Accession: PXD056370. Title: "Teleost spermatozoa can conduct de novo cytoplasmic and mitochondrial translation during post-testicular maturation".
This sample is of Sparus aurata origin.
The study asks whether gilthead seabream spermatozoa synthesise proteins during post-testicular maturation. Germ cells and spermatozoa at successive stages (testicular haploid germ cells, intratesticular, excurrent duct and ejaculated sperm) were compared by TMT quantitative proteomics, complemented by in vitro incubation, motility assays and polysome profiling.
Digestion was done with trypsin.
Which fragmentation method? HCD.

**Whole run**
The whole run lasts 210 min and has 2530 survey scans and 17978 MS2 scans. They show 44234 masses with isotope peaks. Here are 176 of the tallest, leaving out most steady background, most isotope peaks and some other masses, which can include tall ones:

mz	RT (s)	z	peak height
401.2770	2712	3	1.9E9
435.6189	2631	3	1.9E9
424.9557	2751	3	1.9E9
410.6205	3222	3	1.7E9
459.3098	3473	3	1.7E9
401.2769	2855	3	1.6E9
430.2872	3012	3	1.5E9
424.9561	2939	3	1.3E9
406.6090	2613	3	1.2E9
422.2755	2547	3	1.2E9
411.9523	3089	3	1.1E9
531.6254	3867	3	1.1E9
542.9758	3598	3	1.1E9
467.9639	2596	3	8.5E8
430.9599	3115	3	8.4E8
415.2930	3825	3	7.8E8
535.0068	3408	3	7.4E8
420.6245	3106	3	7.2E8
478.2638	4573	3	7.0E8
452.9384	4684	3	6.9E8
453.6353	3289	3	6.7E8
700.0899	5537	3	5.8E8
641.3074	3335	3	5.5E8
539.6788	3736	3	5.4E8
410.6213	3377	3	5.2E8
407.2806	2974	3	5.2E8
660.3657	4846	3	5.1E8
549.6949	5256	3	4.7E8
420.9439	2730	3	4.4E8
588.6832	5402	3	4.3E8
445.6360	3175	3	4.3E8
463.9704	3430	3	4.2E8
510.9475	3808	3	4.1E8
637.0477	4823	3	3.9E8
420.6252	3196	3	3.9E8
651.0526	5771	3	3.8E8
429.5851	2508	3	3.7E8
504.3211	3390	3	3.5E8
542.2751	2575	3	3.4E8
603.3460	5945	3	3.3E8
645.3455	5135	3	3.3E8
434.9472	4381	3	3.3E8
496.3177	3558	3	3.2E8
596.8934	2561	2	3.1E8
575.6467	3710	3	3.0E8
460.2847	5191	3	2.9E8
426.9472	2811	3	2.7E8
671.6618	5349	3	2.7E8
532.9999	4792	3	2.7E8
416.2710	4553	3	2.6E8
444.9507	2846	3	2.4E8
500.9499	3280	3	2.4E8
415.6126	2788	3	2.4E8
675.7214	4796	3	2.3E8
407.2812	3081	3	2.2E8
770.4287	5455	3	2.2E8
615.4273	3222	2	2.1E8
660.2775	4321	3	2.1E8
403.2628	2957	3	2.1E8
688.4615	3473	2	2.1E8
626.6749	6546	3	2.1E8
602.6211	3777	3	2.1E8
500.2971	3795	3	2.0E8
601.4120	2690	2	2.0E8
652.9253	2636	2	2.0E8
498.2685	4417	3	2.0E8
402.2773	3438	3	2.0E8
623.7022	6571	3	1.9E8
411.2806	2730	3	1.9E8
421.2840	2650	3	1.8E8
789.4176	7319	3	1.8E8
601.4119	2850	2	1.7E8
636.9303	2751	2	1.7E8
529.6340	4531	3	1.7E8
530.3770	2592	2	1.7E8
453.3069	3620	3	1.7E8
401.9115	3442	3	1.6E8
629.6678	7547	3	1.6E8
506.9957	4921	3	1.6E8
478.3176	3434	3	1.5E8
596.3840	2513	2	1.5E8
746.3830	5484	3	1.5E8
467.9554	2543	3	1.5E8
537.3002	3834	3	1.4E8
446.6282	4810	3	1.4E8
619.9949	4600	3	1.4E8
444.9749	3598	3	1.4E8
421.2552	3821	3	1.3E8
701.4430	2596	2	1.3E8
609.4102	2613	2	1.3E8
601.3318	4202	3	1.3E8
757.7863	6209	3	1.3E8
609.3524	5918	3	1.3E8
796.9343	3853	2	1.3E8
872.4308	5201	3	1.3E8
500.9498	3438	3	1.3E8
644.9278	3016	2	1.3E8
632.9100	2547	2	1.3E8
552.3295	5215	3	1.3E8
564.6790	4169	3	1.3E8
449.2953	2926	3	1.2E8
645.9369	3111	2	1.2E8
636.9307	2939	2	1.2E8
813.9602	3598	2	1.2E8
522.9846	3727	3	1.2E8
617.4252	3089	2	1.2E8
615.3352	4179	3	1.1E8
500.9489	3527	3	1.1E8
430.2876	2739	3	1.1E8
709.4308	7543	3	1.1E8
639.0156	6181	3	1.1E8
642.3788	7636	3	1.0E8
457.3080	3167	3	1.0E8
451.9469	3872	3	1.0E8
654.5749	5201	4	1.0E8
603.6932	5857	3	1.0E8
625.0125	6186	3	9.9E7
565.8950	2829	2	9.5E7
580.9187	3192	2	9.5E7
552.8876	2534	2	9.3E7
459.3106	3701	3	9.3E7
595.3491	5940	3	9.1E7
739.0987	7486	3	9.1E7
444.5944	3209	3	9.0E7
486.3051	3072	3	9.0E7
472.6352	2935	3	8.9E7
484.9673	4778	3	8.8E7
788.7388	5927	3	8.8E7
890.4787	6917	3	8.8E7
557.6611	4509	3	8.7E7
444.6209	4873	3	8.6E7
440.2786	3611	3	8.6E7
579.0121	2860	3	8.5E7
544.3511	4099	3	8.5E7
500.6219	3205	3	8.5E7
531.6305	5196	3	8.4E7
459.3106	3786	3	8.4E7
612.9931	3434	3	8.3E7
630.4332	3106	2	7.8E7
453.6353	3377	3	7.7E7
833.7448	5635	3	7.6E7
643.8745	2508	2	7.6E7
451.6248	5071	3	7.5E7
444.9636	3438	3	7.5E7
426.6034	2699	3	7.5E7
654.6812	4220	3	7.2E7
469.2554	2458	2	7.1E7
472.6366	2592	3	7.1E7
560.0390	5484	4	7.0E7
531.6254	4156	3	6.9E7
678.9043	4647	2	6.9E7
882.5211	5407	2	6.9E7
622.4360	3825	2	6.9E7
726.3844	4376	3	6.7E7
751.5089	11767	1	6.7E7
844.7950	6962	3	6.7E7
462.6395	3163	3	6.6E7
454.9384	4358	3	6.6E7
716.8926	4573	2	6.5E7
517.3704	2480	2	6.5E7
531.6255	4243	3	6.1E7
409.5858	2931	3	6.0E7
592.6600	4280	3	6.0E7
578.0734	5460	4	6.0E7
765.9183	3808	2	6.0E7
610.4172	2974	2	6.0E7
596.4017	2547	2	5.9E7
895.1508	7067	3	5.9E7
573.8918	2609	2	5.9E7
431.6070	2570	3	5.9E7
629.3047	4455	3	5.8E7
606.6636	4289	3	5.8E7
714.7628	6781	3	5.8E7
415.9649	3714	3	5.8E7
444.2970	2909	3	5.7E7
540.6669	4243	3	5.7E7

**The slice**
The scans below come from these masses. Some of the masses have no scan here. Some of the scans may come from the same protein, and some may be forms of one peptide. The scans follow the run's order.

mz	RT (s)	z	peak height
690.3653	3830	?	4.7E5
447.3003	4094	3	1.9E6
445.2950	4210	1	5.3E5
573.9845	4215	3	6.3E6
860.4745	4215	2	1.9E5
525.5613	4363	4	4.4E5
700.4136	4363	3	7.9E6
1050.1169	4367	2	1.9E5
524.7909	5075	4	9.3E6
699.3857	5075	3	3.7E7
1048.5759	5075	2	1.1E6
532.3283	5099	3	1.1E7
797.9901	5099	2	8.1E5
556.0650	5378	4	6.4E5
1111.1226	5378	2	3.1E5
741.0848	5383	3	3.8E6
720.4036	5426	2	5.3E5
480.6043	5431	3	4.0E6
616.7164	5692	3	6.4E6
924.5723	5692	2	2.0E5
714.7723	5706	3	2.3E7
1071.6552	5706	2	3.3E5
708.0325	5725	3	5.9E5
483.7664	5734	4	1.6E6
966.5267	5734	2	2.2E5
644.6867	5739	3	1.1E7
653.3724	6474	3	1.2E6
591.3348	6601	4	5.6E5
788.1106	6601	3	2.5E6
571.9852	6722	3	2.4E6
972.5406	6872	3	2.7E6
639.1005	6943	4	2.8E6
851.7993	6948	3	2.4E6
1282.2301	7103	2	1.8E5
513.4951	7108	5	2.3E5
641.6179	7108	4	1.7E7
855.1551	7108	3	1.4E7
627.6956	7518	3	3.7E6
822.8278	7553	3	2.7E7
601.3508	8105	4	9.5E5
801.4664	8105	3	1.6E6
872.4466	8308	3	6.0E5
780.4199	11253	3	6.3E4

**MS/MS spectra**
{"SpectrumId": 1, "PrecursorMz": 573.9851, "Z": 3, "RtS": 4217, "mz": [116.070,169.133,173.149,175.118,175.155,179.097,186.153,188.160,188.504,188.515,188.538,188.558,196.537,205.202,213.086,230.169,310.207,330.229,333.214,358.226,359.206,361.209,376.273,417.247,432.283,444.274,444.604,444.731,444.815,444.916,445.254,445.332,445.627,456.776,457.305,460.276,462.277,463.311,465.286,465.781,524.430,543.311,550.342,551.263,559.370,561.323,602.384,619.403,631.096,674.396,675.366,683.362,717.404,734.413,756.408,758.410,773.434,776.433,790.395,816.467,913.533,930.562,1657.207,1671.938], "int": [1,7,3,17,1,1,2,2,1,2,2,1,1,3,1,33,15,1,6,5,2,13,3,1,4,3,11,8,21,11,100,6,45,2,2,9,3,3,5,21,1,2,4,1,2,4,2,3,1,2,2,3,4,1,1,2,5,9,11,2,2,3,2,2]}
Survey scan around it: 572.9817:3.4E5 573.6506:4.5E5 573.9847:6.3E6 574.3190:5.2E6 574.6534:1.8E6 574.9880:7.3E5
Peak identities: 175.118: y1+ +R, 619.403: y3+ +SK(tmt), 310.207: y3++, 930.562: y6+ +PVD, 465.781: y6++, 361.209: b1+ +(tmt)-M, 460.276: b2+ +V, 561.323: b3+ +T, 675.366: b4+ +N, 790.395: b5+ +D, 602.384: y3-NH3+, 717.404: y4-NH3+, 359.206: y4-NH3++, 816.467: y5-NH3+, 913.533: y6-NH3+, 456.776: y6-H2O++, 543.311: b3-H2O+, 333.214: a1+, 432.283: a2+, 230.169: whole tag
Leading candidate: (tmt)-MVTNDPVDSK(tmt)R
Estimated confidence: 0.99
Next best: none
From: EF-hand domain-containing family member C2 (EFHC2, A0A671TRE6)

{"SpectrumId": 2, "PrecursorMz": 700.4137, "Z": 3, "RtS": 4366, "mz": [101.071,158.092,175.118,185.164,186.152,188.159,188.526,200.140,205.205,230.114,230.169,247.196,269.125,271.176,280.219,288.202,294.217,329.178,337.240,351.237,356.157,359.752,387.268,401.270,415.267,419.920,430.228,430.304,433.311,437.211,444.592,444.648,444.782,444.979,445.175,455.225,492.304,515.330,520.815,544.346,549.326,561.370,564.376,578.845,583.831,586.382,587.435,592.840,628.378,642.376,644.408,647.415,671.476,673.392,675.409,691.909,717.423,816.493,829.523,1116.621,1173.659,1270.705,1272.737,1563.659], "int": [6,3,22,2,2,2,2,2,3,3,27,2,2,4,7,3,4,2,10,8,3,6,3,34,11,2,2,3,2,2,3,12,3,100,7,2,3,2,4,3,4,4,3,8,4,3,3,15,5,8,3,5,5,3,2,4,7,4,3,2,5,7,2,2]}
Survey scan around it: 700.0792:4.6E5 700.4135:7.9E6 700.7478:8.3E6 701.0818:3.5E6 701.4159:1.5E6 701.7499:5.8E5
Peak identities: 175.118: y1+ +R, 288.202: y2+ +I, 387.268: y3+ +V, 515.330: y4+ +Q, 717.423: y6+ +TT, 816.493: y7+ +V, 1173.659: y12+, 1270.705: y13+ +P, 294.217: b1++ +(tmt)-K(tmt), 351.237: b2++ +N, 829.523: b3+ +Q, 415.267: b3++, 492.304: b5++ +PG, 520.815: b6++ +G, 549.326: b7++ +G, 592.840: b8++ +S, 642.376: b9++ +V, 691.909: b10++ +V, 158.092: y1-NH3+, 271.176: y2-NH3+, 583.831: b8-H2O++, 269.125: int(PGGG), 329.178: int(TQV), 356.157: int(PGGGS), 430.228: int(VTTQ), 455.225: int(PGGGSV), 101.071: imm(Q), 230.169: whole tag
Leading candidate: (tmt)-K(tmt)NQPGGGSVVTTQVIR
Estimated confidence: 0.99
Next best: none
From: Plac8 onzin related protein 1 (A0A671W3Y9)

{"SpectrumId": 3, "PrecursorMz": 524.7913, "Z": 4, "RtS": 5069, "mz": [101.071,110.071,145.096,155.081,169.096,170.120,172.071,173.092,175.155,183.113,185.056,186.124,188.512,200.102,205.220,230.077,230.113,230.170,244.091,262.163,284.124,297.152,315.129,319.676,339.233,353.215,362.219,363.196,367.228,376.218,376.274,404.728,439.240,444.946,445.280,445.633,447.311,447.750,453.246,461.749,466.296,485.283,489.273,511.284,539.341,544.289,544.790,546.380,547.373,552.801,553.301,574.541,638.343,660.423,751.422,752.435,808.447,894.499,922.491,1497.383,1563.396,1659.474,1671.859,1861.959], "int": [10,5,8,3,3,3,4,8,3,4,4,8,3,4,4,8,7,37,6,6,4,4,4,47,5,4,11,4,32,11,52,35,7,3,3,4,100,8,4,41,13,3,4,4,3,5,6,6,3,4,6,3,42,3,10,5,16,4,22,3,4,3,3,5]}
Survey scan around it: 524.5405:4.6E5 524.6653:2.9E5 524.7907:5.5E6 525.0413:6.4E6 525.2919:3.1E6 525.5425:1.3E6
Peak identities: 376.274: y1+ +K(tmt), 447.311: y2+ +A, 546.380: y3+ +V, 660.423: y4+ +N, 367.228: b1+ +(tmt)-H, 466.296: b2+ +V, 262.163: b3++ +G, 638.343: b4+ +D, 319.676: b4++, 751.422: b5+ +L, 376.218: b5++, 808.447: b6+ +G, 404.728: b6++, 922.491: b7+ +N, 461.749: b7++, 511.284: b8++ +V, 552.801: b9-H2O++, 339.233: a1+, 894.499: a7+, 145.096: int(TA-CO), 155.081: int(TA-H2O), 172.071: int(GN), 173.092: int(TA), 200.102: int(AGA), 230.077: int(DN), 230.113: int(TAG), 244.091: int(GAD), 315.129: int(AGAD), 110.071: imm(H), 230.170: whole tag, 752.435: b5+ isotope
Leading candidate: (tmt)-HVGDLGNVTAGADNVAK(tmt)
Estimated confidence: 0.99
Next best: none
From: Superoxide dismutase [Cu-Zn] (Cu-Zn-SOD, M9NZV8)

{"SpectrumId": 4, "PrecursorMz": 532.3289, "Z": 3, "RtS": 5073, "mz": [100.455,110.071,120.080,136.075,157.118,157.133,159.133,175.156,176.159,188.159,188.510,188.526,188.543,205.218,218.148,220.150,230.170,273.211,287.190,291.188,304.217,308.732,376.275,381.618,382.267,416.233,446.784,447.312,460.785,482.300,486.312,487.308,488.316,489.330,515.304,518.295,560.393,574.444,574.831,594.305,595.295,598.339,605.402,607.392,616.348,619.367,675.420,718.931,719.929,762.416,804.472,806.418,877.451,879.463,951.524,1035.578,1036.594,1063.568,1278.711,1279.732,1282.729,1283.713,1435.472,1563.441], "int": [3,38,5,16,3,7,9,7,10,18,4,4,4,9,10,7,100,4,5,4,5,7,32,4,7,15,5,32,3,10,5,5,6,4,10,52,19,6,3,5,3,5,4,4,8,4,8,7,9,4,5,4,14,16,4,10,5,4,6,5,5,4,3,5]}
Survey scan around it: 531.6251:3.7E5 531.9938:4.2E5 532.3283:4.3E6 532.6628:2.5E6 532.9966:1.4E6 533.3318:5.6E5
Peak identities: 376.275: y1+ +K(tmt), 447.312: y2+ +A, 560.393: y3+ +L, 675.420: y4+ +D, 804.472: y5+ +E, 951.524: y6+ +F, 287.190: b1+ +(tmt)-G, 460.785: b4++ +K(tmt)FE, 1035.578: b5+ +D, 518.295: b5++, 574.831: b6++ +L, 120.080: imm(F), 230.170: whole tag, 1036.594: b5+ isotope
Leading candidate: (tmt)-GK(tmt)FEDLAK(tmt)
Estimated confidence: 0.99
Next best: none
From: High mobility group-T protein-like (LOC115594324, A0A671YGC2)

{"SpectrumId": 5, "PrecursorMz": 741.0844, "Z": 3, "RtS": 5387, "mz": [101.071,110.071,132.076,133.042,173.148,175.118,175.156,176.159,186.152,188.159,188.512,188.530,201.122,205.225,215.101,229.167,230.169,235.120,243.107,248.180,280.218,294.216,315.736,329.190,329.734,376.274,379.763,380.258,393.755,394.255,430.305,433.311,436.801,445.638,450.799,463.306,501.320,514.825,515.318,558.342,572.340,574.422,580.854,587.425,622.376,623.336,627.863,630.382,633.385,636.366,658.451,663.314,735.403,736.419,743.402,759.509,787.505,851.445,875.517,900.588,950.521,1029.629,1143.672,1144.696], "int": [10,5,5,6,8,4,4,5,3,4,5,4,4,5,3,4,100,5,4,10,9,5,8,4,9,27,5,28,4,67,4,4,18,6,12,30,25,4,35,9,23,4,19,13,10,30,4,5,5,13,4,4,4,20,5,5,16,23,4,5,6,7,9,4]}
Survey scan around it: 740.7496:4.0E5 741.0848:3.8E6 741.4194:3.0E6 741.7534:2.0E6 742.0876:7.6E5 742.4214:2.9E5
Peak identities: 376.274: y1+ +K(tmt), 463.306: y2+ +S, 623.336: y3+ +C(cam), 736.419: y4+ +L, 851.445: y5+ +D, 950.521: y6+ +V, 587.425: b1+ +(tmt)-K(tmt), 294.216: b1++, 329.734: b2++ +A, 787.505: b3+ +E, 394.255: b3++, 900.588: b4+ +L, 450.799: b4++, 1029.629: b5+ +E, 515.318: b5++, 1143.672: b6+ +N, 572.340: b6++, 636.366: b7++ +Q, 759.509: a3+, 735.403: precursor-NH3+++, 215.101: int(VD), 243.107: int(NQ), 101.071: imm(Q), 133.042: imm(C(cam)), 230.169: whole tag
Leading candidate: (tmt)-K(tmt)AELENQVDLC(cam)SK(tmt)
Estimated confidence: 0.99
Next best: none
From: Dynein axonemal heavy chain 7 (DNAH7, A0A671W003)

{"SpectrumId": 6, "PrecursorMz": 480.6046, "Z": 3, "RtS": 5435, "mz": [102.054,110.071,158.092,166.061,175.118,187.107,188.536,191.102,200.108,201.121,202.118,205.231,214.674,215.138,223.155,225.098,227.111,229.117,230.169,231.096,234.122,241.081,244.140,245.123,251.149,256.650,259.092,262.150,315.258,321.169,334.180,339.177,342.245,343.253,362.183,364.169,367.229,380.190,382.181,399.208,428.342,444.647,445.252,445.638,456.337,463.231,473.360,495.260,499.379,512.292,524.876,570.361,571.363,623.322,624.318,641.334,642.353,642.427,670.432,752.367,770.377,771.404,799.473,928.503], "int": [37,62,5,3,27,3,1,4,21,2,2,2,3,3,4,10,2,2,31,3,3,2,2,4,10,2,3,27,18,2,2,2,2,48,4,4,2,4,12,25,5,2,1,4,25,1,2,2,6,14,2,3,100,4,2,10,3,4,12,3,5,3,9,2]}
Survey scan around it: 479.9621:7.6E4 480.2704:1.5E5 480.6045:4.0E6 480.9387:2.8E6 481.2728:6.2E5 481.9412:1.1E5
Peak identities: 175.118: y1+ +R, 262.150: y2+ +S, 399.208: y3+ +H, 200.108: y3++, 512.292: y4+ +L, 256.650: y4++, 641.334: y5+ +E, 321.169: y5++, 770.377: y6+ +E, 343.253: b1+ +(tmt)-L, 456.337: b2+ +I, 571.363: b3+ +D, 670.432: b4+ +V, 799.473: b5+ +E, 158.092: y1-NH3+, 244.140: y2-H2O+, 245.123: y2-NH3+, 382.181: y3-NH3+, 191.102: y3-H2O++, 623.322: y5-H2O+, 752.367: y6-H2O+, 315.258: a1+, 428.342: a2+, 201.121: int(ID-CO), 223.155: int(LH-CO), 225.098: int(HS), 229.117: int(ID), 231.096: int(EE-CO), 241.081: int(EE-H2O), 251.149: int(LH), 259.092: int(EE), 362.183: int(ELH-H2O), 380.190: int(ELH), 102.054: imm(E), 110.071: imm(H), 230.169: whole tag, 624.318: y5-H2O+ isotope
Leading candidate: (tmt)-LIDVEELHSR
Estimated confidence: 0.99
Next best: none
From: Dynein axonemal heavy chain 7 (DNAH7, A0A671W003)

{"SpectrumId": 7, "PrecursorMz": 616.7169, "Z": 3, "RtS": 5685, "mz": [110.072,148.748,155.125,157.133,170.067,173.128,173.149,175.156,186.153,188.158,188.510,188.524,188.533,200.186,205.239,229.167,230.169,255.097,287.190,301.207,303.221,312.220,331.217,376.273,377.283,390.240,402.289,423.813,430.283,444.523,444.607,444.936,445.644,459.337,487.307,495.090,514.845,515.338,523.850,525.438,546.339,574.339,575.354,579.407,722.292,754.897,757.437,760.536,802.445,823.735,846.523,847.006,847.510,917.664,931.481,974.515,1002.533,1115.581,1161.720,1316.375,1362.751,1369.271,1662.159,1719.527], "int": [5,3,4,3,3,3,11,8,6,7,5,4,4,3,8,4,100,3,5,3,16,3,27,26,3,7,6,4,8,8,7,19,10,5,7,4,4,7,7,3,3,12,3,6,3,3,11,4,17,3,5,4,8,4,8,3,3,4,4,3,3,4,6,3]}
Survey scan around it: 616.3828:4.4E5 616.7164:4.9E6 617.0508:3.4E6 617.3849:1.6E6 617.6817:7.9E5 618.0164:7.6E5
Peak identities: 376.273: y1+ +K(tmt), 423.813: y3++ +LK(tmt), 917.664: y4+ +A, 459.337: y4++, 523.850: y5++ +E, 1161.720: y6+ +D, 331.217: b1+ +(tmt)-T, 430.283: b2+ +V, 487.307: b3+ +G, 574.339: b4+ +S, 802.445: b6+ +LD, 931.481: b7+ +E, 1002.533: b8+ +A, 514.845: y5-H2O++, 515.338: y5-NH3++, 303.221: a1+, 402.289: a2+, 546.339: a4+, 230.169: whole tag, 377.283: y1+ isotope
Leading candidate: (tmt)-TVGSLDEALK(tmt)K(tmt)
Estimated confidence: 0.99
Next best: none
From: Prostaglandin reductase 1 (PTGR1, A0A671UGX6)

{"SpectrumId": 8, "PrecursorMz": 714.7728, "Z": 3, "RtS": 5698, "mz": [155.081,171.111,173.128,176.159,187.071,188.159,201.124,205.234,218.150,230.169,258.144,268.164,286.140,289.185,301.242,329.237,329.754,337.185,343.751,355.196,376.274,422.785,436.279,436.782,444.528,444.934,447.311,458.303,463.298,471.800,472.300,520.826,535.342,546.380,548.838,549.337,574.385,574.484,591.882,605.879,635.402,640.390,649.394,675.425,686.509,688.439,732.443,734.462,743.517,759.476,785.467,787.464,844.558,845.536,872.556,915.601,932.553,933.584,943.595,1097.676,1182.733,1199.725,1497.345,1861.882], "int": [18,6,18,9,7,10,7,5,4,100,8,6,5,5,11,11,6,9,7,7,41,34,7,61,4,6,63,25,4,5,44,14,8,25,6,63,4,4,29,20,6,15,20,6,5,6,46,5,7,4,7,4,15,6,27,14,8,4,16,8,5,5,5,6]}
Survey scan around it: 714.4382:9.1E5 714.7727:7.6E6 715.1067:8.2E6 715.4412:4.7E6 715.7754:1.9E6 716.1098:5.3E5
Peak identities: 376.274: y1+ +K(tmt), 447.311: y2+ +A, 546.380: y3+ +V, 675.425: y4+ +E, 732.443: y5+ +G, 845.536: y6+ +I, 932.553: y7+ +S, 1199.725: y10+ +PGL, 329.237: b1+ +(tmt)-V, 343.751: b2++ +K(tmt), 743.517: b3+ +G, 872.556: b4+ +E, 436.782: b4++, 943.595: b5+ +A, 472.300: b5++, 520.826: b6++ +P, 1097.676: b7+ +G, 549.337: b7++, 605.879: b8++ +L, 649.394: b9++ +S, 463.298: b5-H2O++, 640.390: b9-H2O++, 301.242: a1+, 844.558: a4+, 915.601: a5+, 155.081: int(PG), 171.111: int(GL), 173.128: int(LS-CO), 187.071: int(GE), 201.124: int(LS), 258.144: int(GLS), 268.164: int(PGL), 286.140: int(GEV), 355.196: int(PGLS), 230.169: whole tag
Leading candidate: (tmt)-VK(tmt)GEAPGLSIGEVAK(tmt)
Estimated confidence: 0.99
Next best: none
From: High mobility group-T protein-like (LOC115594324, A0A671YGC2)

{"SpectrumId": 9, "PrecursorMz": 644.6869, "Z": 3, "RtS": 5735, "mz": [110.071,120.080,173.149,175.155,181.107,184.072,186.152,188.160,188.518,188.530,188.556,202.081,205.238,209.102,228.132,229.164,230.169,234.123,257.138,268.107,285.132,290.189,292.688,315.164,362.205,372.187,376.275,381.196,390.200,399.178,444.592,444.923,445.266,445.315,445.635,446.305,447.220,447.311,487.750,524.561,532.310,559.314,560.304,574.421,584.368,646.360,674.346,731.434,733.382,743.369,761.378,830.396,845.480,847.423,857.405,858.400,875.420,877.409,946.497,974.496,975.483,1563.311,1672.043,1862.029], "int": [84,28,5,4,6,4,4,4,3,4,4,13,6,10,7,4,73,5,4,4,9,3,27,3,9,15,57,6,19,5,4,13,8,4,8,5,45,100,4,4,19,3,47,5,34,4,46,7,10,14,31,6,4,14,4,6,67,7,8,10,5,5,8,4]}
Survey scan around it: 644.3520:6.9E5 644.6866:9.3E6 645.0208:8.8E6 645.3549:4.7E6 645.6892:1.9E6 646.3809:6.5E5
Peak identities: 376.275: y1+ +K(tmt), 447.311: y2+ +A, 584.368: y3+ +H, 292.688: y3++, 731.434: y4+ +F, 845.480: y5+ +N, 390.200: b1+ +(tmt)-C(cam), 447.220: b2+ +G, 560.304: b3+ +L, 674.346: b4+ +N, 761.378: b5+ +S, 875.420: b6+ +N, 974.496: b7+ +V, 743.369: b11++, 857.405: b6-H2O+, 858.400: b6-NH3+, 362.205: a1+, 532.310: a3+, 646.360: a4+, 733.382: a5+, 847.423: a6+, 946.497: a7+, 181.107: int(HA-CO), 184.072: int(NS-H2O), 202.081: int(NS), 209.102: int(HA), 228.132: int(LN), 257.138: int(FH-CO), 285.132: int(FH), 315.164: int(LNS), 372.187: int(GLNS), 399.178: int(NFH), 110.071: imm(H), 120.080: imm(F), 230.169: whole tag, 975.483: b7+ isotope
Leading candidate: (tmt)-C(cam)GLNSNVLNFHAK(tmt)
Estimated confidence: 0.99
Next best: none
From: EF-hand domain-containing family member C2 (EFHC2, A0A671TRE6)

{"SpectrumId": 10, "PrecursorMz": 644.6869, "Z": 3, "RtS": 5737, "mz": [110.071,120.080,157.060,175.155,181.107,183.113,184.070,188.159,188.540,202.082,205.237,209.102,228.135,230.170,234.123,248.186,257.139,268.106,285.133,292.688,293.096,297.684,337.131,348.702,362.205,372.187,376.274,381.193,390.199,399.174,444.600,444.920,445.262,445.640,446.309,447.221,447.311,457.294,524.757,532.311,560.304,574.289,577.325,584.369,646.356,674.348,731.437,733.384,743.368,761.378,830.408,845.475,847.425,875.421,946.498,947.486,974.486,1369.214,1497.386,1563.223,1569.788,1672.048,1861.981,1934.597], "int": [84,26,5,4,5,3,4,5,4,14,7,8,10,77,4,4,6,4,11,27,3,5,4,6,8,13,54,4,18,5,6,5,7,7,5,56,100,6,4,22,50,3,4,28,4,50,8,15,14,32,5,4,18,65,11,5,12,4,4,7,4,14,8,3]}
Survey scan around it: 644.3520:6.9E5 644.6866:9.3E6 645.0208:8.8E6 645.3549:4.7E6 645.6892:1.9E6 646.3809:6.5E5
Same precursor as scan 9 and at about the same time. Recurring here: scan 9's b7+, b11++, y1+, y2+, y3+, y3++, y4+ and y5+.
Peak identities: 376.274: y1+ +K(tmt), 447.311: y2+ +A, 584.369: y3+ +H, 292.688: y3++, 731.437: y4+ +F, 845.475: y5+ +N, 390.199: b1+ +(tmt)-C(cam), 447.221: b2+ +G, 560.304: b3+ +L, 674.348: b4+ +N, 761.378: b5+ +S, 875.421: b6+ +N, 974.486: b7+ +V, 743.368: b11++, 362.205: a1+, 532.311: a3+, 646.356: a4+, 733.384: a5+, 847.425: a6+, 946.498: a7+, 181.107: int(HA-CO), 184.070: int(NS-H2O), 202.082: int(NS), 209.102: int(HA), 228.135: int(LN), 257.139: int(FH-CO), 285.133: int(FH), 372.187: int(GLNS), 399.174: int(NFH), 110.071: imm(H), 120.080: imm(F), 230.170: whole tag, 947.486: a7+ isotope
Leading candidate: (tmt)-C(cam)GLNSNVLNFHAK(tmt)
Estimated confidence: 0.99
Next best: none
From: EF-hand domain-containing family member C2 (EFHC2, A0A671TRE6)

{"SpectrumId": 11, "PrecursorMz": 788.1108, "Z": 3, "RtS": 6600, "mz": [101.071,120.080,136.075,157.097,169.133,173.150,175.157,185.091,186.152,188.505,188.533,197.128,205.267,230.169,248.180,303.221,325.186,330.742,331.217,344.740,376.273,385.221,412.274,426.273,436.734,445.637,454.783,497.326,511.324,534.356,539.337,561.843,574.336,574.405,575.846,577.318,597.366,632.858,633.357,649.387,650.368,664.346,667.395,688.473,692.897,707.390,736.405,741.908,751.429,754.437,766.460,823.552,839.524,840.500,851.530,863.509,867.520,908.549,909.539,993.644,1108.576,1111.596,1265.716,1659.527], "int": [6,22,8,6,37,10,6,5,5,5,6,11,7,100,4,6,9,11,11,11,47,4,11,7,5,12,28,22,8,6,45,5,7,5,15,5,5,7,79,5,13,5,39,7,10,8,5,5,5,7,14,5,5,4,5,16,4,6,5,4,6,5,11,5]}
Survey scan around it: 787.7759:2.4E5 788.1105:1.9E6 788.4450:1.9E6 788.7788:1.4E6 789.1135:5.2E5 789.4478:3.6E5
Peak identities: 376.273: y1+ +K(tmt), 539.337: y2+ +Y, 667.395: y3+ +Q, 766.460: y4+ +V, 863.509: y5+ +P, 331.217: b1+ +(tmt)-T, 688.473: b2+ +K(tmt), 344.740: b2++, 851.530: b3+ +Y, 426.273: b3++, 908.549: b4+ +G, 454.783: b4++, 511.324: b5++ +I, 575.846: b6++ +E, 1265.716: b7+ +D, 633.357: b7++, 649.387: y3-H2O+, 650.368: y3-NH3+, 303.221: a1+, 157.097: int(SP-CO), 169.133: int(PV-CO), 185.091: int(SP), 197.128: int(PV), 325.186: int(PVQ), 101.071: imm(Q), 120.080: imm(F), 136.075: imm(Y), 230.169: whole tag, 909.539: b4+ isotope
Leading candidate: (tmt)-TK(tmt)YGIEDFSPVQYK(tmt)
Estimated confidence: 0.99
Next best: none
From: EF-hand domain-containing family member C2 (EFHC2, A0A671TRE6)

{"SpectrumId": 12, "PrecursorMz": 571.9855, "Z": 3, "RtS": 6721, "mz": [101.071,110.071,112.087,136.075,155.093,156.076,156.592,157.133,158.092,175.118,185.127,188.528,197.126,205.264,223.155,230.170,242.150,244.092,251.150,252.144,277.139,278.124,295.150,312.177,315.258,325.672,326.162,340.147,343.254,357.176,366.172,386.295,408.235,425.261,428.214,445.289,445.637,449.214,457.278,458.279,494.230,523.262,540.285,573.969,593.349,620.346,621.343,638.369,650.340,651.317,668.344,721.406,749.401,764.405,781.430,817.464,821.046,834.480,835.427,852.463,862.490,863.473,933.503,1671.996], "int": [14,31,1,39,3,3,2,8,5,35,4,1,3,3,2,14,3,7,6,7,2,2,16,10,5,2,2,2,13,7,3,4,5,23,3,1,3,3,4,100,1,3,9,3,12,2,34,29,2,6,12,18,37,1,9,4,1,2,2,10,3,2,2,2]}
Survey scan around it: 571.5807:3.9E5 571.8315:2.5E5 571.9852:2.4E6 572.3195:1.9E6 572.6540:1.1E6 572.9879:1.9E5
Peak identities: 175.118: y1+ +R, 312.177: y2+ +H, 156.592: y2++, 425.261: y3+ +L, 540.285: y4+ +D, 668.344: y5+ +Q, 781.430: y6+ +L, 852.463: y7+ +A, 343.254: b1+ +(tmt)-L, 458.279: b2+ +D, 621.343: b3+ +Y, 749.401: b4+ +Q, 862.490: b5+ +I, 158.092: y1-NH3+, 295.150: y2-NH3+, 408.235: y3-NH3+, 523.262: y4-NH3+, 650.340: y5-H2O+, 651.317: y5-NH3+, 325.672: y5-H2O++, 326.162: y5-NH3++, 764.405: y6-NH3+, 315.258: a1+, 593.349: a3+, 721.406: a4+, 834.480: a5+, 157.133: int(IA-CO), 185.127: int(IA), 223.155: int(LH-CO), 242.150: int(QI), 244.092: int(QD), 251.150: int(LH), 357.176: int(LQD), 366.172: int(DLH), 428.214: int(ALQD), 494.230: int(QDLH), 101.071: imm(Q), 110.071: imm(H), 112.087: imm(R-NH3), 136.075: imm(Y), 230.170: whole tag
Leading candidate: (tmt)-LDYQIALQDLHR
Estimated confidence: 0.99
Next best: none
From: ATP synthase subunit b (ATP5PB, A0A671TKW0)

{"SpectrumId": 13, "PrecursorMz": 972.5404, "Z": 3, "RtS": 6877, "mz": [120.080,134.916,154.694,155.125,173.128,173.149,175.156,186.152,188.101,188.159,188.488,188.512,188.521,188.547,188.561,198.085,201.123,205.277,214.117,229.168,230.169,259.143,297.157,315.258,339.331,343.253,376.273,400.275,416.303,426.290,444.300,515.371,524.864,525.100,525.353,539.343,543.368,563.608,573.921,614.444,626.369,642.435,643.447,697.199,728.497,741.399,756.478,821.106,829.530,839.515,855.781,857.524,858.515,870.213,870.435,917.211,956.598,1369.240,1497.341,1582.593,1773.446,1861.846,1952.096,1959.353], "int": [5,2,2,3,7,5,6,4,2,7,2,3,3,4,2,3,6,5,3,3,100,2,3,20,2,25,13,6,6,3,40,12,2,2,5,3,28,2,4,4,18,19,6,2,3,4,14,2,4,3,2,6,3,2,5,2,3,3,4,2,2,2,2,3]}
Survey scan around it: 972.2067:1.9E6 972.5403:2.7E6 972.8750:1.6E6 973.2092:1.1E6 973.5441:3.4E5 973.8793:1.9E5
Peak identities: 376.273: y1+ +K(tmt), 539.343: y2+ +Y, 626.369: y3+ +S, 741.399: y4+ +D, 870.435: y5+ +E, 343.253: b1+ +(tmt)-L, 444.300: b2+ +T, 543.368: b3+ +V, 642.435: b4+ +V, 756.478: b5+ +N, 857.524: b6+ +T, 956.598: b7+ +V, 426.290: b2-H2O+, 525.353: b3-H2O+, 839.515: b6-H2O+, 315.258: a1+, 416.303: a2+, 515.371: a3+, 614.444: a4+, 829.530: a6+, 173.128: int(TV-CO), 201.123: int(TV), 214.117: int(VN), 120.080: imm(F), 230.169: whole tag, 643.447: b4+ isotope, 858.515: b6+ isotope
Leading candidate: (tmt)-LTVVNTVGFGDQINK(tmt)EDSYK(tmt) picked at isotope +1
Estimated confidence: 0.98
Next best: none
From: NFKB repressing factor (NKRF, A0A671X553)

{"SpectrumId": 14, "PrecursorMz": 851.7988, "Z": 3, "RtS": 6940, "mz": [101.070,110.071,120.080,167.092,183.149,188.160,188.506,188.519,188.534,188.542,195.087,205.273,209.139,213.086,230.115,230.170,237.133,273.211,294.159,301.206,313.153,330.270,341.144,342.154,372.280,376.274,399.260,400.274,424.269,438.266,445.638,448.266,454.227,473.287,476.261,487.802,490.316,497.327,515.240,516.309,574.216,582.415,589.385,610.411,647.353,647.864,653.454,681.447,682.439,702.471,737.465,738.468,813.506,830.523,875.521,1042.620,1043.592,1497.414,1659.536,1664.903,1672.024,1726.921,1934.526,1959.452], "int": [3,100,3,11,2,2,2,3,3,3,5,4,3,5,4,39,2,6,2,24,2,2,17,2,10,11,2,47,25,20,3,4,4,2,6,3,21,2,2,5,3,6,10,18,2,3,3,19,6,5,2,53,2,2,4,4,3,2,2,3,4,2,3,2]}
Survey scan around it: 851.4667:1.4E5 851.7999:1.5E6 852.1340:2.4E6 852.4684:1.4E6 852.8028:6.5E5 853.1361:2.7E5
Peak identities: 376.274: y1+ +K(tmt), 490.316: y2+ +N, 589.385: y3+ +V, 702.471: y4+ +L, 830.523: y5+ +Q, 301.206: b1+ +(tmt)-A, 400.274: b2+ +V, 497.327: b3+ +P, 610.411: b4+ +L, 681.447: b5+ +A, 738.468: b6+ +G, 875.521: b7+ +H, 438.266: b7++, 487.802: b8++ +V, 516.309: b9++ +G, 647.353: b11++ +FD, 813.506: y5-NH3+, 273.211: a1+, 372.280: a2+, 582.415: a4+, 653.454: a5+, 167.092: int(GH-CO), 195.087: int(GH), 209.139: int(HV-CO), 213.086: int(PD), 237.133: int(HV), 294.159: int(GHV), 341.144: int(PDQ), 454.227: int(PDQL), 476.261: int(PLAGH), 101.070: imm(Q), 110.071: imm(H), 120.080: imm(F), 230.170: whole tag, 342.154: int(PDQ) isotope, 647.864: b11++ isotope, 682.439: b5+ isotope
Leading candidate: (tmt)-AVPLAGHVGFDSMPDQLVNK(tmt)
Estimated confidence: 0.99
Next best: none
From: NFKB repressing factor (NKRF, A0A671X553)

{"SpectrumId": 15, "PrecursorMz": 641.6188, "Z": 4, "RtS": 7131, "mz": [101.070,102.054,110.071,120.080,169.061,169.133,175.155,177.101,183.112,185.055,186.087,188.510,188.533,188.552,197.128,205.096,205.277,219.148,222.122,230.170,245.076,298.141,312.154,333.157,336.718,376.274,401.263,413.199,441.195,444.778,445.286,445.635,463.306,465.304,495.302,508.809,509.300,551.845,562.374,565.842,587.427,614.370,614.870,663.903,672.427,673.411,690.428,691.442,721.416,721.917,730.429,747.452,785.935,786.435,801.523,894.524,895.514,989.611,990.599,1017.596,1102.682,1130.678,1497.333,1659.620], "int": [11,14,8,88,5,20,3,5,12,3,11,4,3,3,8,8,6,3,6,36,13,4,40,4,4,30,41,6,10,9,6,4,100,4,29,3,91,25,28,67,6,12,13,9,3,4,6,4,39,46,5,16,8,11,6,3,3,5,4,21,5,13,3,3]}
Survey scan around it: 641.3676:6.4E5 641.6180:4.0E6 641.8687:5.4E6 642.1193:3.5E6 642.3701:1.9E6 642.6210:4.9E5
Peak identities: 376.274: y1+ +K(tmt), 463.306: y2+ +S, 562.374: y3+ +V, 690.428: y4+ +Q, 747.452: y5+ +G, 894.524: y6+ +F, 587.427: b1+ +(tmt)-K(tmt), 801.523: b3+ +VD, 401.263: b3++, 444.778: b4++ +S, 1017.596: b5+ +E, 509.300: b5++, 1130.678: b6+ +L, 565.842: b6++, 614.370: b7++ +P, 663.903: b8++ +V, 721.416: b9++ +D, 785.935: b10++ +E, 672.427: y4-H2O+, 673.411: y4-NH3+, 336.718: y4-H2O++, 730.429: y5-NH3+, 989.611: a5+, 1102.682: a6+, 169.133: int(PV-CO), 177.101: int(FG-CO), 186.087: int(GQ), 197.128: int(PV), 205.096: int(FG), 245.076: int(DE), 312.154: int(PVD), 333.157: int(FGQ), 441.195: int(PVDE), 101.070: imm(Q), 102.054: imm(E), 120.080: imm(F), 230.170: whole tag, 445.286: b4++ isotope, 614.870: b7++ isotope, 691.442: y4+ isotope, 721.917: b9++ isotope, 786.435: b10++ isotope, 895.514: y6+ isotope, 990.599: a5+ isotope
Leading candidate: (tmt)-K(tmt)VDSELPVDEVFGQVSK(tmt)
Estimated confidence: 0.99
Next best: none
From: Adenylate kinase isoenzyme 1 (AK1, A0A671VBF9)

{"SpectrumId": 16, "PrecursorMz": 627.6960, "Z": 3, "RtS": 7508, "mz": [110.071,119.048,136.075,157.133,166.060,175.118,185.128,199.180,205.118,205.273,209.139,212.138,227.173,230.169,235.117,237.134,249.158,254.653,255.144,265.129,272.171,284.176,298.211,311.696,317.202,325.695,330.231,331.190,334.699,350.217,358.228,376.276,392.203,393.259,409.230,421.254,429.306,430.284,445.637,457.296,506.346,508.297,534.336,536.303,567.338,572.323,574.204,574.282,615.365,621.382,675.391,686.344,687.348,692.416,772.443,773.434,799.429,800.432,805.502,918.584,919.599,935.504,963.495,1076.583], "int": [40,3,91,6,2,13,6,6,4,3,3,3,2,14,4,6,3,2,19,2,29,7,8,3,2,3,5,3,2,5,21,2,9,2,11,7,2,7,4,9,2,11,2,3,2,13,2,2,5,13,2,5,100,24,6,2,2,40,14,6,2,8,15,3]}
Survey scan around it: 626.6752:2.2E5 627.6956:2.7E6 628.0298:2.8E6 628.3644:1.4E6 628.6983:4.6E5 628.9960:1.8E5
Peak identities: 175.118: y1+ +R, 272.171: y2+ +P, 409.230: y3+ +H, 205.118: y3++, 508.297: y4+ +V, 254.653: y4++, 621.382: y5+ +I, 692.416: y6+ +A, 805.502: y7+ +I, 918.584: y8+ +L, 358.228: b1+ +(tmt)-Q, 457.296: b2+ +V, 572.323: b3+ +D, 687.348: b4+ +D, 800.432: b5+ +L, 963.495: b6+ +Y, 1076.583: b7+ +L, 255.144: y2-NH3+, 392.203: y3-NH3+, 675.391: y6-NH3+, 330.231: a1+, 429.306: a2+, 772.443: a5+, 935.504: a6+, 157.133: int(IA-CO), 185.128: int(IA), 199.180: int(LI-CO), 209.139: int(VH-CO), 227.173: int(LI), 235.117: int(HP), 237.134: int(VH), 298.211: int(LIA), 350.217: int(IVH), 421.254: int(AIVH), 110.071: imm(H), 136.075: imm(Y), 230.169: whole tag, 773.434: a5+ isotope, 919.599: y8+ isotope
Leading candidate: (tmt)-QVDDLYLIAIVHPR
Estimated confidence: 0.99
Next best: none
From: m7GpppX diphosphatase (DCPS, A0A671Y491)

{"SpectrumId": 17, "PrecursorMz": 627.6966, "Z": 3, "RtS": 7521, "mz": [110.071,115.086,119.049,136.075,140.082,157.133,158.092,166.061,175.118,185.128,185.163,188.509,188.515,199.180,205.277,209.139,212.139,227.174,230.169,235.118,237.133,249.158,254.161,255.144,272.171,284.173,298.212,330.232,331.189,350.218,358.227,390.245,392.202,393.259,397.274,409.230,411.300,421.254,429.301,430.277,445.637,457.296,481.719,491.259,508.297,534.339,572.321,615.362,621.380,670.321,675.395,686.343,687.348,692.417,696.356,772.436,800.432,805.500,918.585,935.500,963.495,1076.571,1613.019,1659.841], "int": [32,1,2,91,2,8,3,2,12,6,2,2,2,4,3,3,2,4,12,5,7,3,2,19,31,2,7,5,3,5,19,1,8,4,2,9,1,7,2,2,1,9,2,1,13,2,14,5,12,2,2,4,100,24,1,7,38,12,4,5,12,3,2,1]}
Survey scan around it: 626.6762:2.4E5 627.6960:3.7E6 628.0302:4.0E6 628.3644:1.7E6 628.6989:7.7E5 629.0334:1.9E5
Same precursor as scan 16 and at about the same time. Recurring here: that scan's y1+, y2+, y3+, y4+, y5+, y6+, y7+ and y8+.
Peak identities: 175.118: y1+ +R, 272.171: y2+ +P, 409.230: y3+ +H, 508.297: y4+ +V, 621.380: y5+ +I, 692.417: y6+ +A, 805.500: y7+ +I, 918.585: y8+ +L, 358.227: b1+ +(tmt)-Q, 457.296: b2+ +V, 572.321: b3+ +D, 687.348: b4+ +D, 800.432: b5+ +L, 963.495: b6+ +Y, 1076.571: b7+ +L, 158.092: y1-NH3+, 254.161: y2-H2O+, 255.144: y2-NH3+, 392.202: y3-NH3+, 675.395: y6-NH3+, 670.321: b4-NH3+, 330.232: a1+, 429.301: a2+, 772.436: a5+, 935.500: a6+, 157.133: int(IA-CO), 185.128: int(IA), 199.180: int(LI-CO), 209.139: int(VH-CO), 227.174: int(LI), 235.118: int(HP), 237.133: int(VH), 298.212: int(LIA), 350.218: int(IVH), 397.274: int(IAIV), 411.300: int(LIAI), 421.254: int(AIVH), 110.071: imm(H), 136.075: imm(Y), 230.169: whole tag
Leading candidate: (tmt)-QVDDLYLIAIVHPR
Estimated confidence: 0.99
Next best: none
From: m7GpppX diphosphatase (DCPS, A0A671Y491)

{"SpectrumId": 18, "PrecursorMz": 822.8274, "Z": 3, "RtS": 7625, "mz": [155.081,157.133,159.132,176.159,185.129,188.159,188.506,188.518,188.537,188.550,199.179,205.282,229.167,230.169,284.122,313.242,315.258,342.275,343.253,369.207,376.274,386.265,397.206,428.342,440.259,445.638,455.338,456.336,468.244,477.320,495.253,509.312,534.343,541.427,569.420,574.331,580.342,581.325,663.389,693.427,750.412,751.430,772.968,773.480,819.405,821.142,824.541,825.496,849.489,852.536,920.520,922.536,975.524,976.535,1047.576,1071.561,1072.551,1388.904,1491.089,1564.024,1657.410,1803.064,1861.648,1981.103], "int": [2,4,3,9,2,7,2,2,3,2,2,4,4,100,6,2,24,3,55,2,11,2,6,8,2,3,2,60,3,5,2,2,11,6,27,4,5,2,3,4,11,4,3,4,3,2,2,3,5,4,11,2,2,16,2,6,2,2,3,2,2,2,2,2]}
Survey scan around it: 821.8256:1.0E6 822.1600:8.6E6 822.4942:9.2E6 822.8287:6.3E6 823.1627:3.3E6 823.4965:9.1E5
Peak identities: no assignments
Leading candidate: unassigned

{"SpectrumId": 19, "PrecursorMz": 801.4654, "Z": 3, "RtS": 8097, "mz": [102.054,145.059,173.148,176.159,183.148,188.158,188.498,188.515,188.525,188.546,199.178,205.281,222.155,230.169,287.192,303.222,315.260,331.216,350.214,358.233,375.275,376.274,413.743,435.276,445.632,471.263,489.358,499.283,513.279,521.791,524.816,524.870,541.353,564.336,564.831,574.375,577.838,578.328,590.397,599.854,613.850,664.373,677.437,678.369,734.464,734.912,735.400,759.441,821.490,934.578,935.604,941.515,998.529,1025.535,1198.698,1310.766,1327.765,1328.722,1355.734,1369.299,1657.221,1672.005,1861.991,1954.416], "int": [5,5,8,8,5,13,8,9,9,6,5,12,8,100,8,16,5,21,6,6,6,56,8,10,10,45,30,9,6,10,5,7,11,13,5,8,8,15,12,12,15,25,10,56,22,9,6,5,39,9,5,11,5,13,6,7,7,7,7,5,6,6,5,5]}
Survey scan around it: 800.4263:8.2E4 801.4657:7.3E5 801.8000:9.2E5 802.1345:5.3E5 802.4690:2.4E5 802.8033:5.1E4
Peak identities: 376.274: y1+ +K(tmt), 489.358: y2+ +L, 590.397: y3+ +T, 677.437: y4+ +S, 734.464: y5+ +G, 821.490: y6+ +S, 934.578: y7+ +L, 331.216: b1+ +(tmt)-T, 541.353: b3+ +PI, 941.515: b6+ +RED, 471.263: b6++, 521.791: b7++ +T, 578.328: b8++ +L, 613.850: b9++ +A, 1355.734: b10+ +E, 678.369: b10++, 734.912: b11++ +L, 287.192: y3-NH3++, 1025.535: b7-NH3+, 513.279: b7-NH3++, 303.222: a1+, 145.059: int(SG), 102.054: imm(E), 230.169: whole tag
Leading candidate: (tmt)-TPIREDTLAELLSGSTLK(tmt)
Estimated confidence: 0.99
Next best: none
From: m7GpppX diphosphatase (DCPS, A0A671Y491)

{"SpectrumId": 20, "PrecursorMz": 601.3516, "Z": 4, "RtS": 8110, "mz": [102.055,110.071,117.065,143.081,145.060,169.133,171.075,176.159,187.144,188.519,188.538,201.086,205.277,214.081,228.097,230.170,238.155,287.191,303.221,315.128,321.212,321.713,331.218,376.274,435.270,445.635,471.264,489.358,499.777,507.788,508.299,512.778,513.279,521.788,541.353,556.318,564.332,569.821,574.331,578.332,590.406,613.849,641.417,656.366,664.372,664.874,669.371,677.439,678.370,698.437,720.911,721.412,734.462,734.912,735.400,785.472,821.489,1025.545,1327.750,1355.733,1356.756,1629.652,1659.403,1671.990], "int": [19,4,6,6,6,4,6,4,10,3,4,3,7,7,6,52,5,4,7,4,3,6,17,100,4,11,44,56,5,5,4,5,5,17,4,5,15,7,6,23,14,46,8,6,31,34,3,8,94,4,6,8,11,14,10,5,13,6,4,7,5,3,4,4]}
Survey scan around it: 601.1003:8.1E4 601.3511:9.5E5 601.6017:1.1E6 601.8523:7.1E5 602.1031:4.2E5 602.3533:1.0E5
Same neutral mass as scan 19, in a different charge state and at about the same time. Recurring here: that scan's b10++, b11++, y1+, y2+, y3+, y4+, y5+ and y6+.
Peak identities: 376.274: y1+ +K(tmt), 489.358: y2+ +L, 590.406: y3+ +T, 677.439: y4+ +S, 734.462: y5+ +G, 821.489: y6+ +S, 331.218: b1+ +(tmt)-T, 541.353: b3+ +PI, 471.264: b6++ +RED, 521.788: b7++ +T, 578.332: b8++ +L, 613.849: b9++ +A, 1355.733: b10+ +E, 678.370: b10++, 734.912: b11++ +L, 287.191: y3-NH3++, 1025.545: b7-NH3+, 512.778: b7-H2O++, 513.279: b7-NH3++, 569.821: b8-NH3++, 669.371: b10-H2O++, 303.221: a1+, 1327.750: a10+, 117.065: int(SG-CO), 145.060: int(SG), 201.086: int(AE), 102.055: imm(E), 230.170: whole tag, 1356.756: b10+ isotope
Leading candidate: (tmt)-TPIREDTLAELLSGSTLK(tmt)
Estimated confidence: 0.99
Next best: none
From: m7GpppX diphosphatase (DCPS, A0A671Y491)

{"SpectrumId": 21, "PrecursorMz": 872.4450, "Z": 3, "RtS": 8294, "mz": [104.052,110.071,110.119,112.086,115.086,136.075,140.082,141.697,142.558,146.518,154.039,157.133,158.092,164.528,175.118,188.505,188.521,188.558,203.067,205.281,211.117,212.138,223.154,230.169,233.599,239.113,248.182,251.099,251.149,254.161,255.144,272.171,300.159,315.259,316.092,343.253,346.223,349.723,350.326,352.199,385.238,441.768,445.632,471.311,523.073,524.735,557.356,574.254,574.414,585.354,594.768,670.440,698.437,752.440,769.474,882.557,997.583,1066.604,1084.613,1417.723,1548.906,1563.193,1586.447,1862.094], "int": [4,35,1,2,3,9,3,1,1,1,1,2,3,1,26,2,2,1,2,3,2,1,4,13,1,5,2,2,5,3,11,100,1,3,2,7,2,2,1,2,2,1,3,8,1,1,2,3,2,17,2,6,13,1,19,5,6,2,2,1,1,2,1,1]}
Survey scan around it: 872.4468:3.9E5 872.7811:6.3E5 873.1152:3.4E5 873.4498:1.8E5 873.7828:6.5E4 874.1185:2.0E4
Peak identities: 175.118: y1+ +R, 272.171: y2+ +P, 343.253: b1+ +(tmt)-L, 471.311: b2+ +Q, 585.354: b3+ +N, 698.437: b4+ +L, 769.474: b5+ +A, 882.557: b6+ +I, 997.583: b7+ +D, 1084.613: b8+ +S, 1417.723: b11+ +MSD, 158.092: y1-NH3+, 254.161: y2-H2O+, 255.144: y2-NH3+, 752.440: b5-NH3+, 1066.604: b8-H2O+, 315.259: a1+, 557.356: a3+, 670.440: a4+, 203.067: int(DS), 211.117: int(TH-CO), 223.154: int(HL-CO), 239.113: int(TH), 251.149: int(HL), 300.159: int(AID), 352.199: int(THL), 104.052: imm(M), 110.071: imm(H), 112.086: imm(R-NH3), 136.075: imm(Y), 230.169: whole tag
Leading candidate: (tmt)-LQNLAIDSMSDYTHLISPDPR
Estimated confidence: 0.99
Next best: none
From: Dynein axonemal heavy chain 7 (DNAH7, A0A671W003)

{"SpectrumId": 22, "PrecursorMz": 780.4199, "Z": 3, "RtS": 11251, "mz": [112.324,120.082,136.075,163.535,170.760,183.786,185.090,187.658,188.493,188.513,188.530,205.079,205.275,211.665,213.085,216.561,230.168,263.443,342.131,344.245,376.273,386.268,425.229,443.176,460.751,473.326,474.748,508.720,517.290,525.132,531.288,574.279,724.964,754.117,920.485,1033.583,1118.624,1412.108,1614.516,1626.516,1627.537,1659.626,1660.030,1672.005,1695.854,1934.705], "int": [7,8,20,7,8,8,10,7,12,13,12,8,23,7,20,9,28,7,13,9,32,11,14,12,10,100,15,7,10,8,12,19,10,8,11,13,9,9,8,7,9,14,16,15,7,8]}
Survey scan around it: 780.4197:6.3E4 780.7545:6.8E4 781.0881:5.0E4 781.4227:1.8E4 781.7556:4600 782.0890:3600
Peak identities: no assignments
Leading candidate: unidentified

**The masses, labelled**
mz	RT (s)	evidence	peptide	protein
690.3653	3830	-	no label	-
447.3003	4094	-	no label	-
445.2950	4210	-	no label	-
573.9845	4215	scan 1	(tmt)-MVTNDPVDSK(tmt)R	EFHC2
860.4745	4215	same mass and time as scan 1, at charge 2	(tmt)-MVTNDPVDSK(tmt)R	EFHC2
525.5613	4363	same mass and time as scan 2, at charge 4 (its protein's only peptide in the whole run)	(tmt)-K(tmt)NQPGGGSVVTTQVIR	Plac8 onzin related protein 1 (A0A671W3Y9) (rests on one peptide)
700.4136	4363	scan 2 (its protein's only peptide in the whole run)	(tmt)-K(tmt)NQPGGGSVVTTQVIR	Plac8 onzin related protein 1 (A0A671W3Y9) (rests on one peptide)
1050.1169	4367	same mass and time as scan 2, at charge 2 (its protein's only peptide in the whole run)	(tmt)-K(tmt)NQPGGGSVVTTQVIR	Plac8 onzin related protein 1 (A0A671W3Y9) (rests on one peptide)
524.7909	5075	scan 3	(tmt)-HVGDLGNVTAGADNVAK(tmt)	Cu-Zn-SOD
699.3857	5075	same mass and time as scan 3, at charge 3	(tmt)-HVGDLGNVTAGADNVAK(tmt)	Cu-Zn-SOD
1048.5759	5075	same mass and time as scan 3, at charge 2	(tmt)-HVGDLGNVTAGADNVAK(tmt)	Cu-Zn-SOD
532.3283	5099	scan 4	(tmt)-GK(tmt)FEDLAK(tmt)	High mobility group-T protein-like (A0A671YGC2)
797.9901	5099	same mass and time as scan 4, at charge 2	(tmt)-GK(tmt)FEDLAK(tmt)	High mobility group-T protein-like (A0A671YGC2)
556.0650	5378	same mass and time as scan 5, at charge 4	(tmt)-K(tmt)AELENQVDLC(cam)SK(tmt)	DNAH7
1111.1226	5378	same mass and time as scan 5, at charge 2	(tmt)-K(tmt)AELENQVDLC(cam)SK(tmt)	DNAH7
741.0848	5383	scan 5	(tmt)-K(tmt)AELENQVDLC(cam)SK(tmt)	DNAH7
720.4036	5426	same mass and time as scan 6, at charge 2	(tmt)-LIDVEELHSR	DNAH7
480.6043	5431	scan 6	(tmt)-LIDVEELHSR	DNAH7
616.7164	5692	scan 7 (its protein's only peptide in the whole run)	(tmt)-TVGSLDEALK(tmt)K(tmt)	PTGR1 (rests on one peptide)
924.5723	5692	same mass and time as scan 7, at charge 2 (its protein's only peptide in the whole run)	(tmt)-TVGSLDEALK(tmt)K(tmt)	PTGR1 (rests on one peptide)
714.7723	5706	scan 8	(tmt)-VK(tmt)GEAPGLSIGEVAK(tmt)	High mobility group-T protein-like (A0A671YGC2)
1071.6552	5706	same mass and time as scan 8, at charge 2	(tmt)-VK(tmt)GEAPGLSIGEVAK(tmt)	High mobility group-T protein-like (A0A671YGC2)
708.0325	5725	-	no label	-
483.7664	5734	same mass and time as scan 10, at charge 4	(tmt)-C(cam)GLNSNVLNFHAK(tmt)	EFHC2
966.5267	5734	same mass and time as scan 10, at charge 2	(tmt)-C(cam)GLNSNVLNFHAK(tmt)	EFHC2
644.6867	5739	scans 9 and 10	(tmt)-C(cam)GLNSNVLNFHAK(tmt)	EFHC2
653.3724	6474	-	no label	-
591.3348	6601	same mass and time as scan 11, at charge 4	(tmt)-TK(tmt)YGIEDFSPVQYK(tmt)	EFHC2
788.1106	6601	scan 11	(tmt)-TK(tmt)YGIEDFSPVQYK(tmt)	EFHC2
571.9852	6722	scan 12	(tmt)-LDYQIALQDLHR	ATP5PB
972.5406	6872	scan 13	(tmt)-LTVVNTVGFGDQINK(tmt)EDSYK(tmt) picked at isotope +1	NKRF
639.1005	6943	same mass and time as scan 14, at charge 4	(tmt)-AVPLAGHVGFDSMPDQLVNK(tmt)	NKRF
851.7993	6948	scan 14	(tmt)-AVPLAGHVGFDSMPDQLVNK(tmt)	NKRF
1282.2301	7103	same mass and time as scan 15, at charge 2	(tmt)-K(tmt)VDSELPVDEVFGQVSK(tmt)	AK1
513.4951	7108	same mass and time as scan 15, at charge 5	(tmt)-K(tmt)VDSELPVDEVFGQVSK(tmt)	AK1
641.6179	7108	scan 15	(tmt)-K(tmt)VDSELPVDEVFGQVSK(tmt)	AK1
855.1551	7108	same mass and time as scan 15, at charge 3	(tmt)-K(tmt)VDSELPVDEVFGQVSK(tmt)	AK1
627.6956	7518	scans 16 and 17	(tmt)-QVDDLYLIAIVHPR	DCPS
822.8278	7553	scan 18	no label	-
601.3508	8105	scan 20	(tmt)-TPIREDTLAELLSGSTLK(tmt)	DCPS
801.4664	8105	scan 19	(tmt)-TPIREDTLAELLSGSTLK(tmt)	DCPS
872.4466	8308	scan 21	(tmt)-LQNLAIDSMSDYTHLISPDPR	DNAH7
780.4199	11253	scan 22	no label	-

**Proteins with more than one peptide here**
- Scans 1, 9, 10 and 11: 3 peptides of EF-hand domain-containing family member C2 (EFHC2, A0A671TRE6). These scans cover residues 363-376 and 424-447 of its 752 residues.
- Scans 4 and 8: 2 peptides of High mobility group-T protein-like (LOC115594324, A0A671YGC2). These scans cover residues 57-64 and 112-126 of its 206 residues.
- Scans 5, 6 and 21: 3 peptides of Dynein axonemal heavy chain 7 (DNAH7, A0A671W003). These scans cover residues 179-188, 257-277 and 2742-2754 of its 3904 residues.
- Scans 13 and 14: 2 peptides of NFKB repressing factor (NKRF, A0A671X553). These scans cover residues 16-35 and 97-116 of its 1229 residues.
- Scans 16, 17, 19 and 20: 2 peptides of m7GpppX diphosphatase (DCPS, A0A671Y491). These scans cover residues 82-99 and 206-219 of its 331 residues.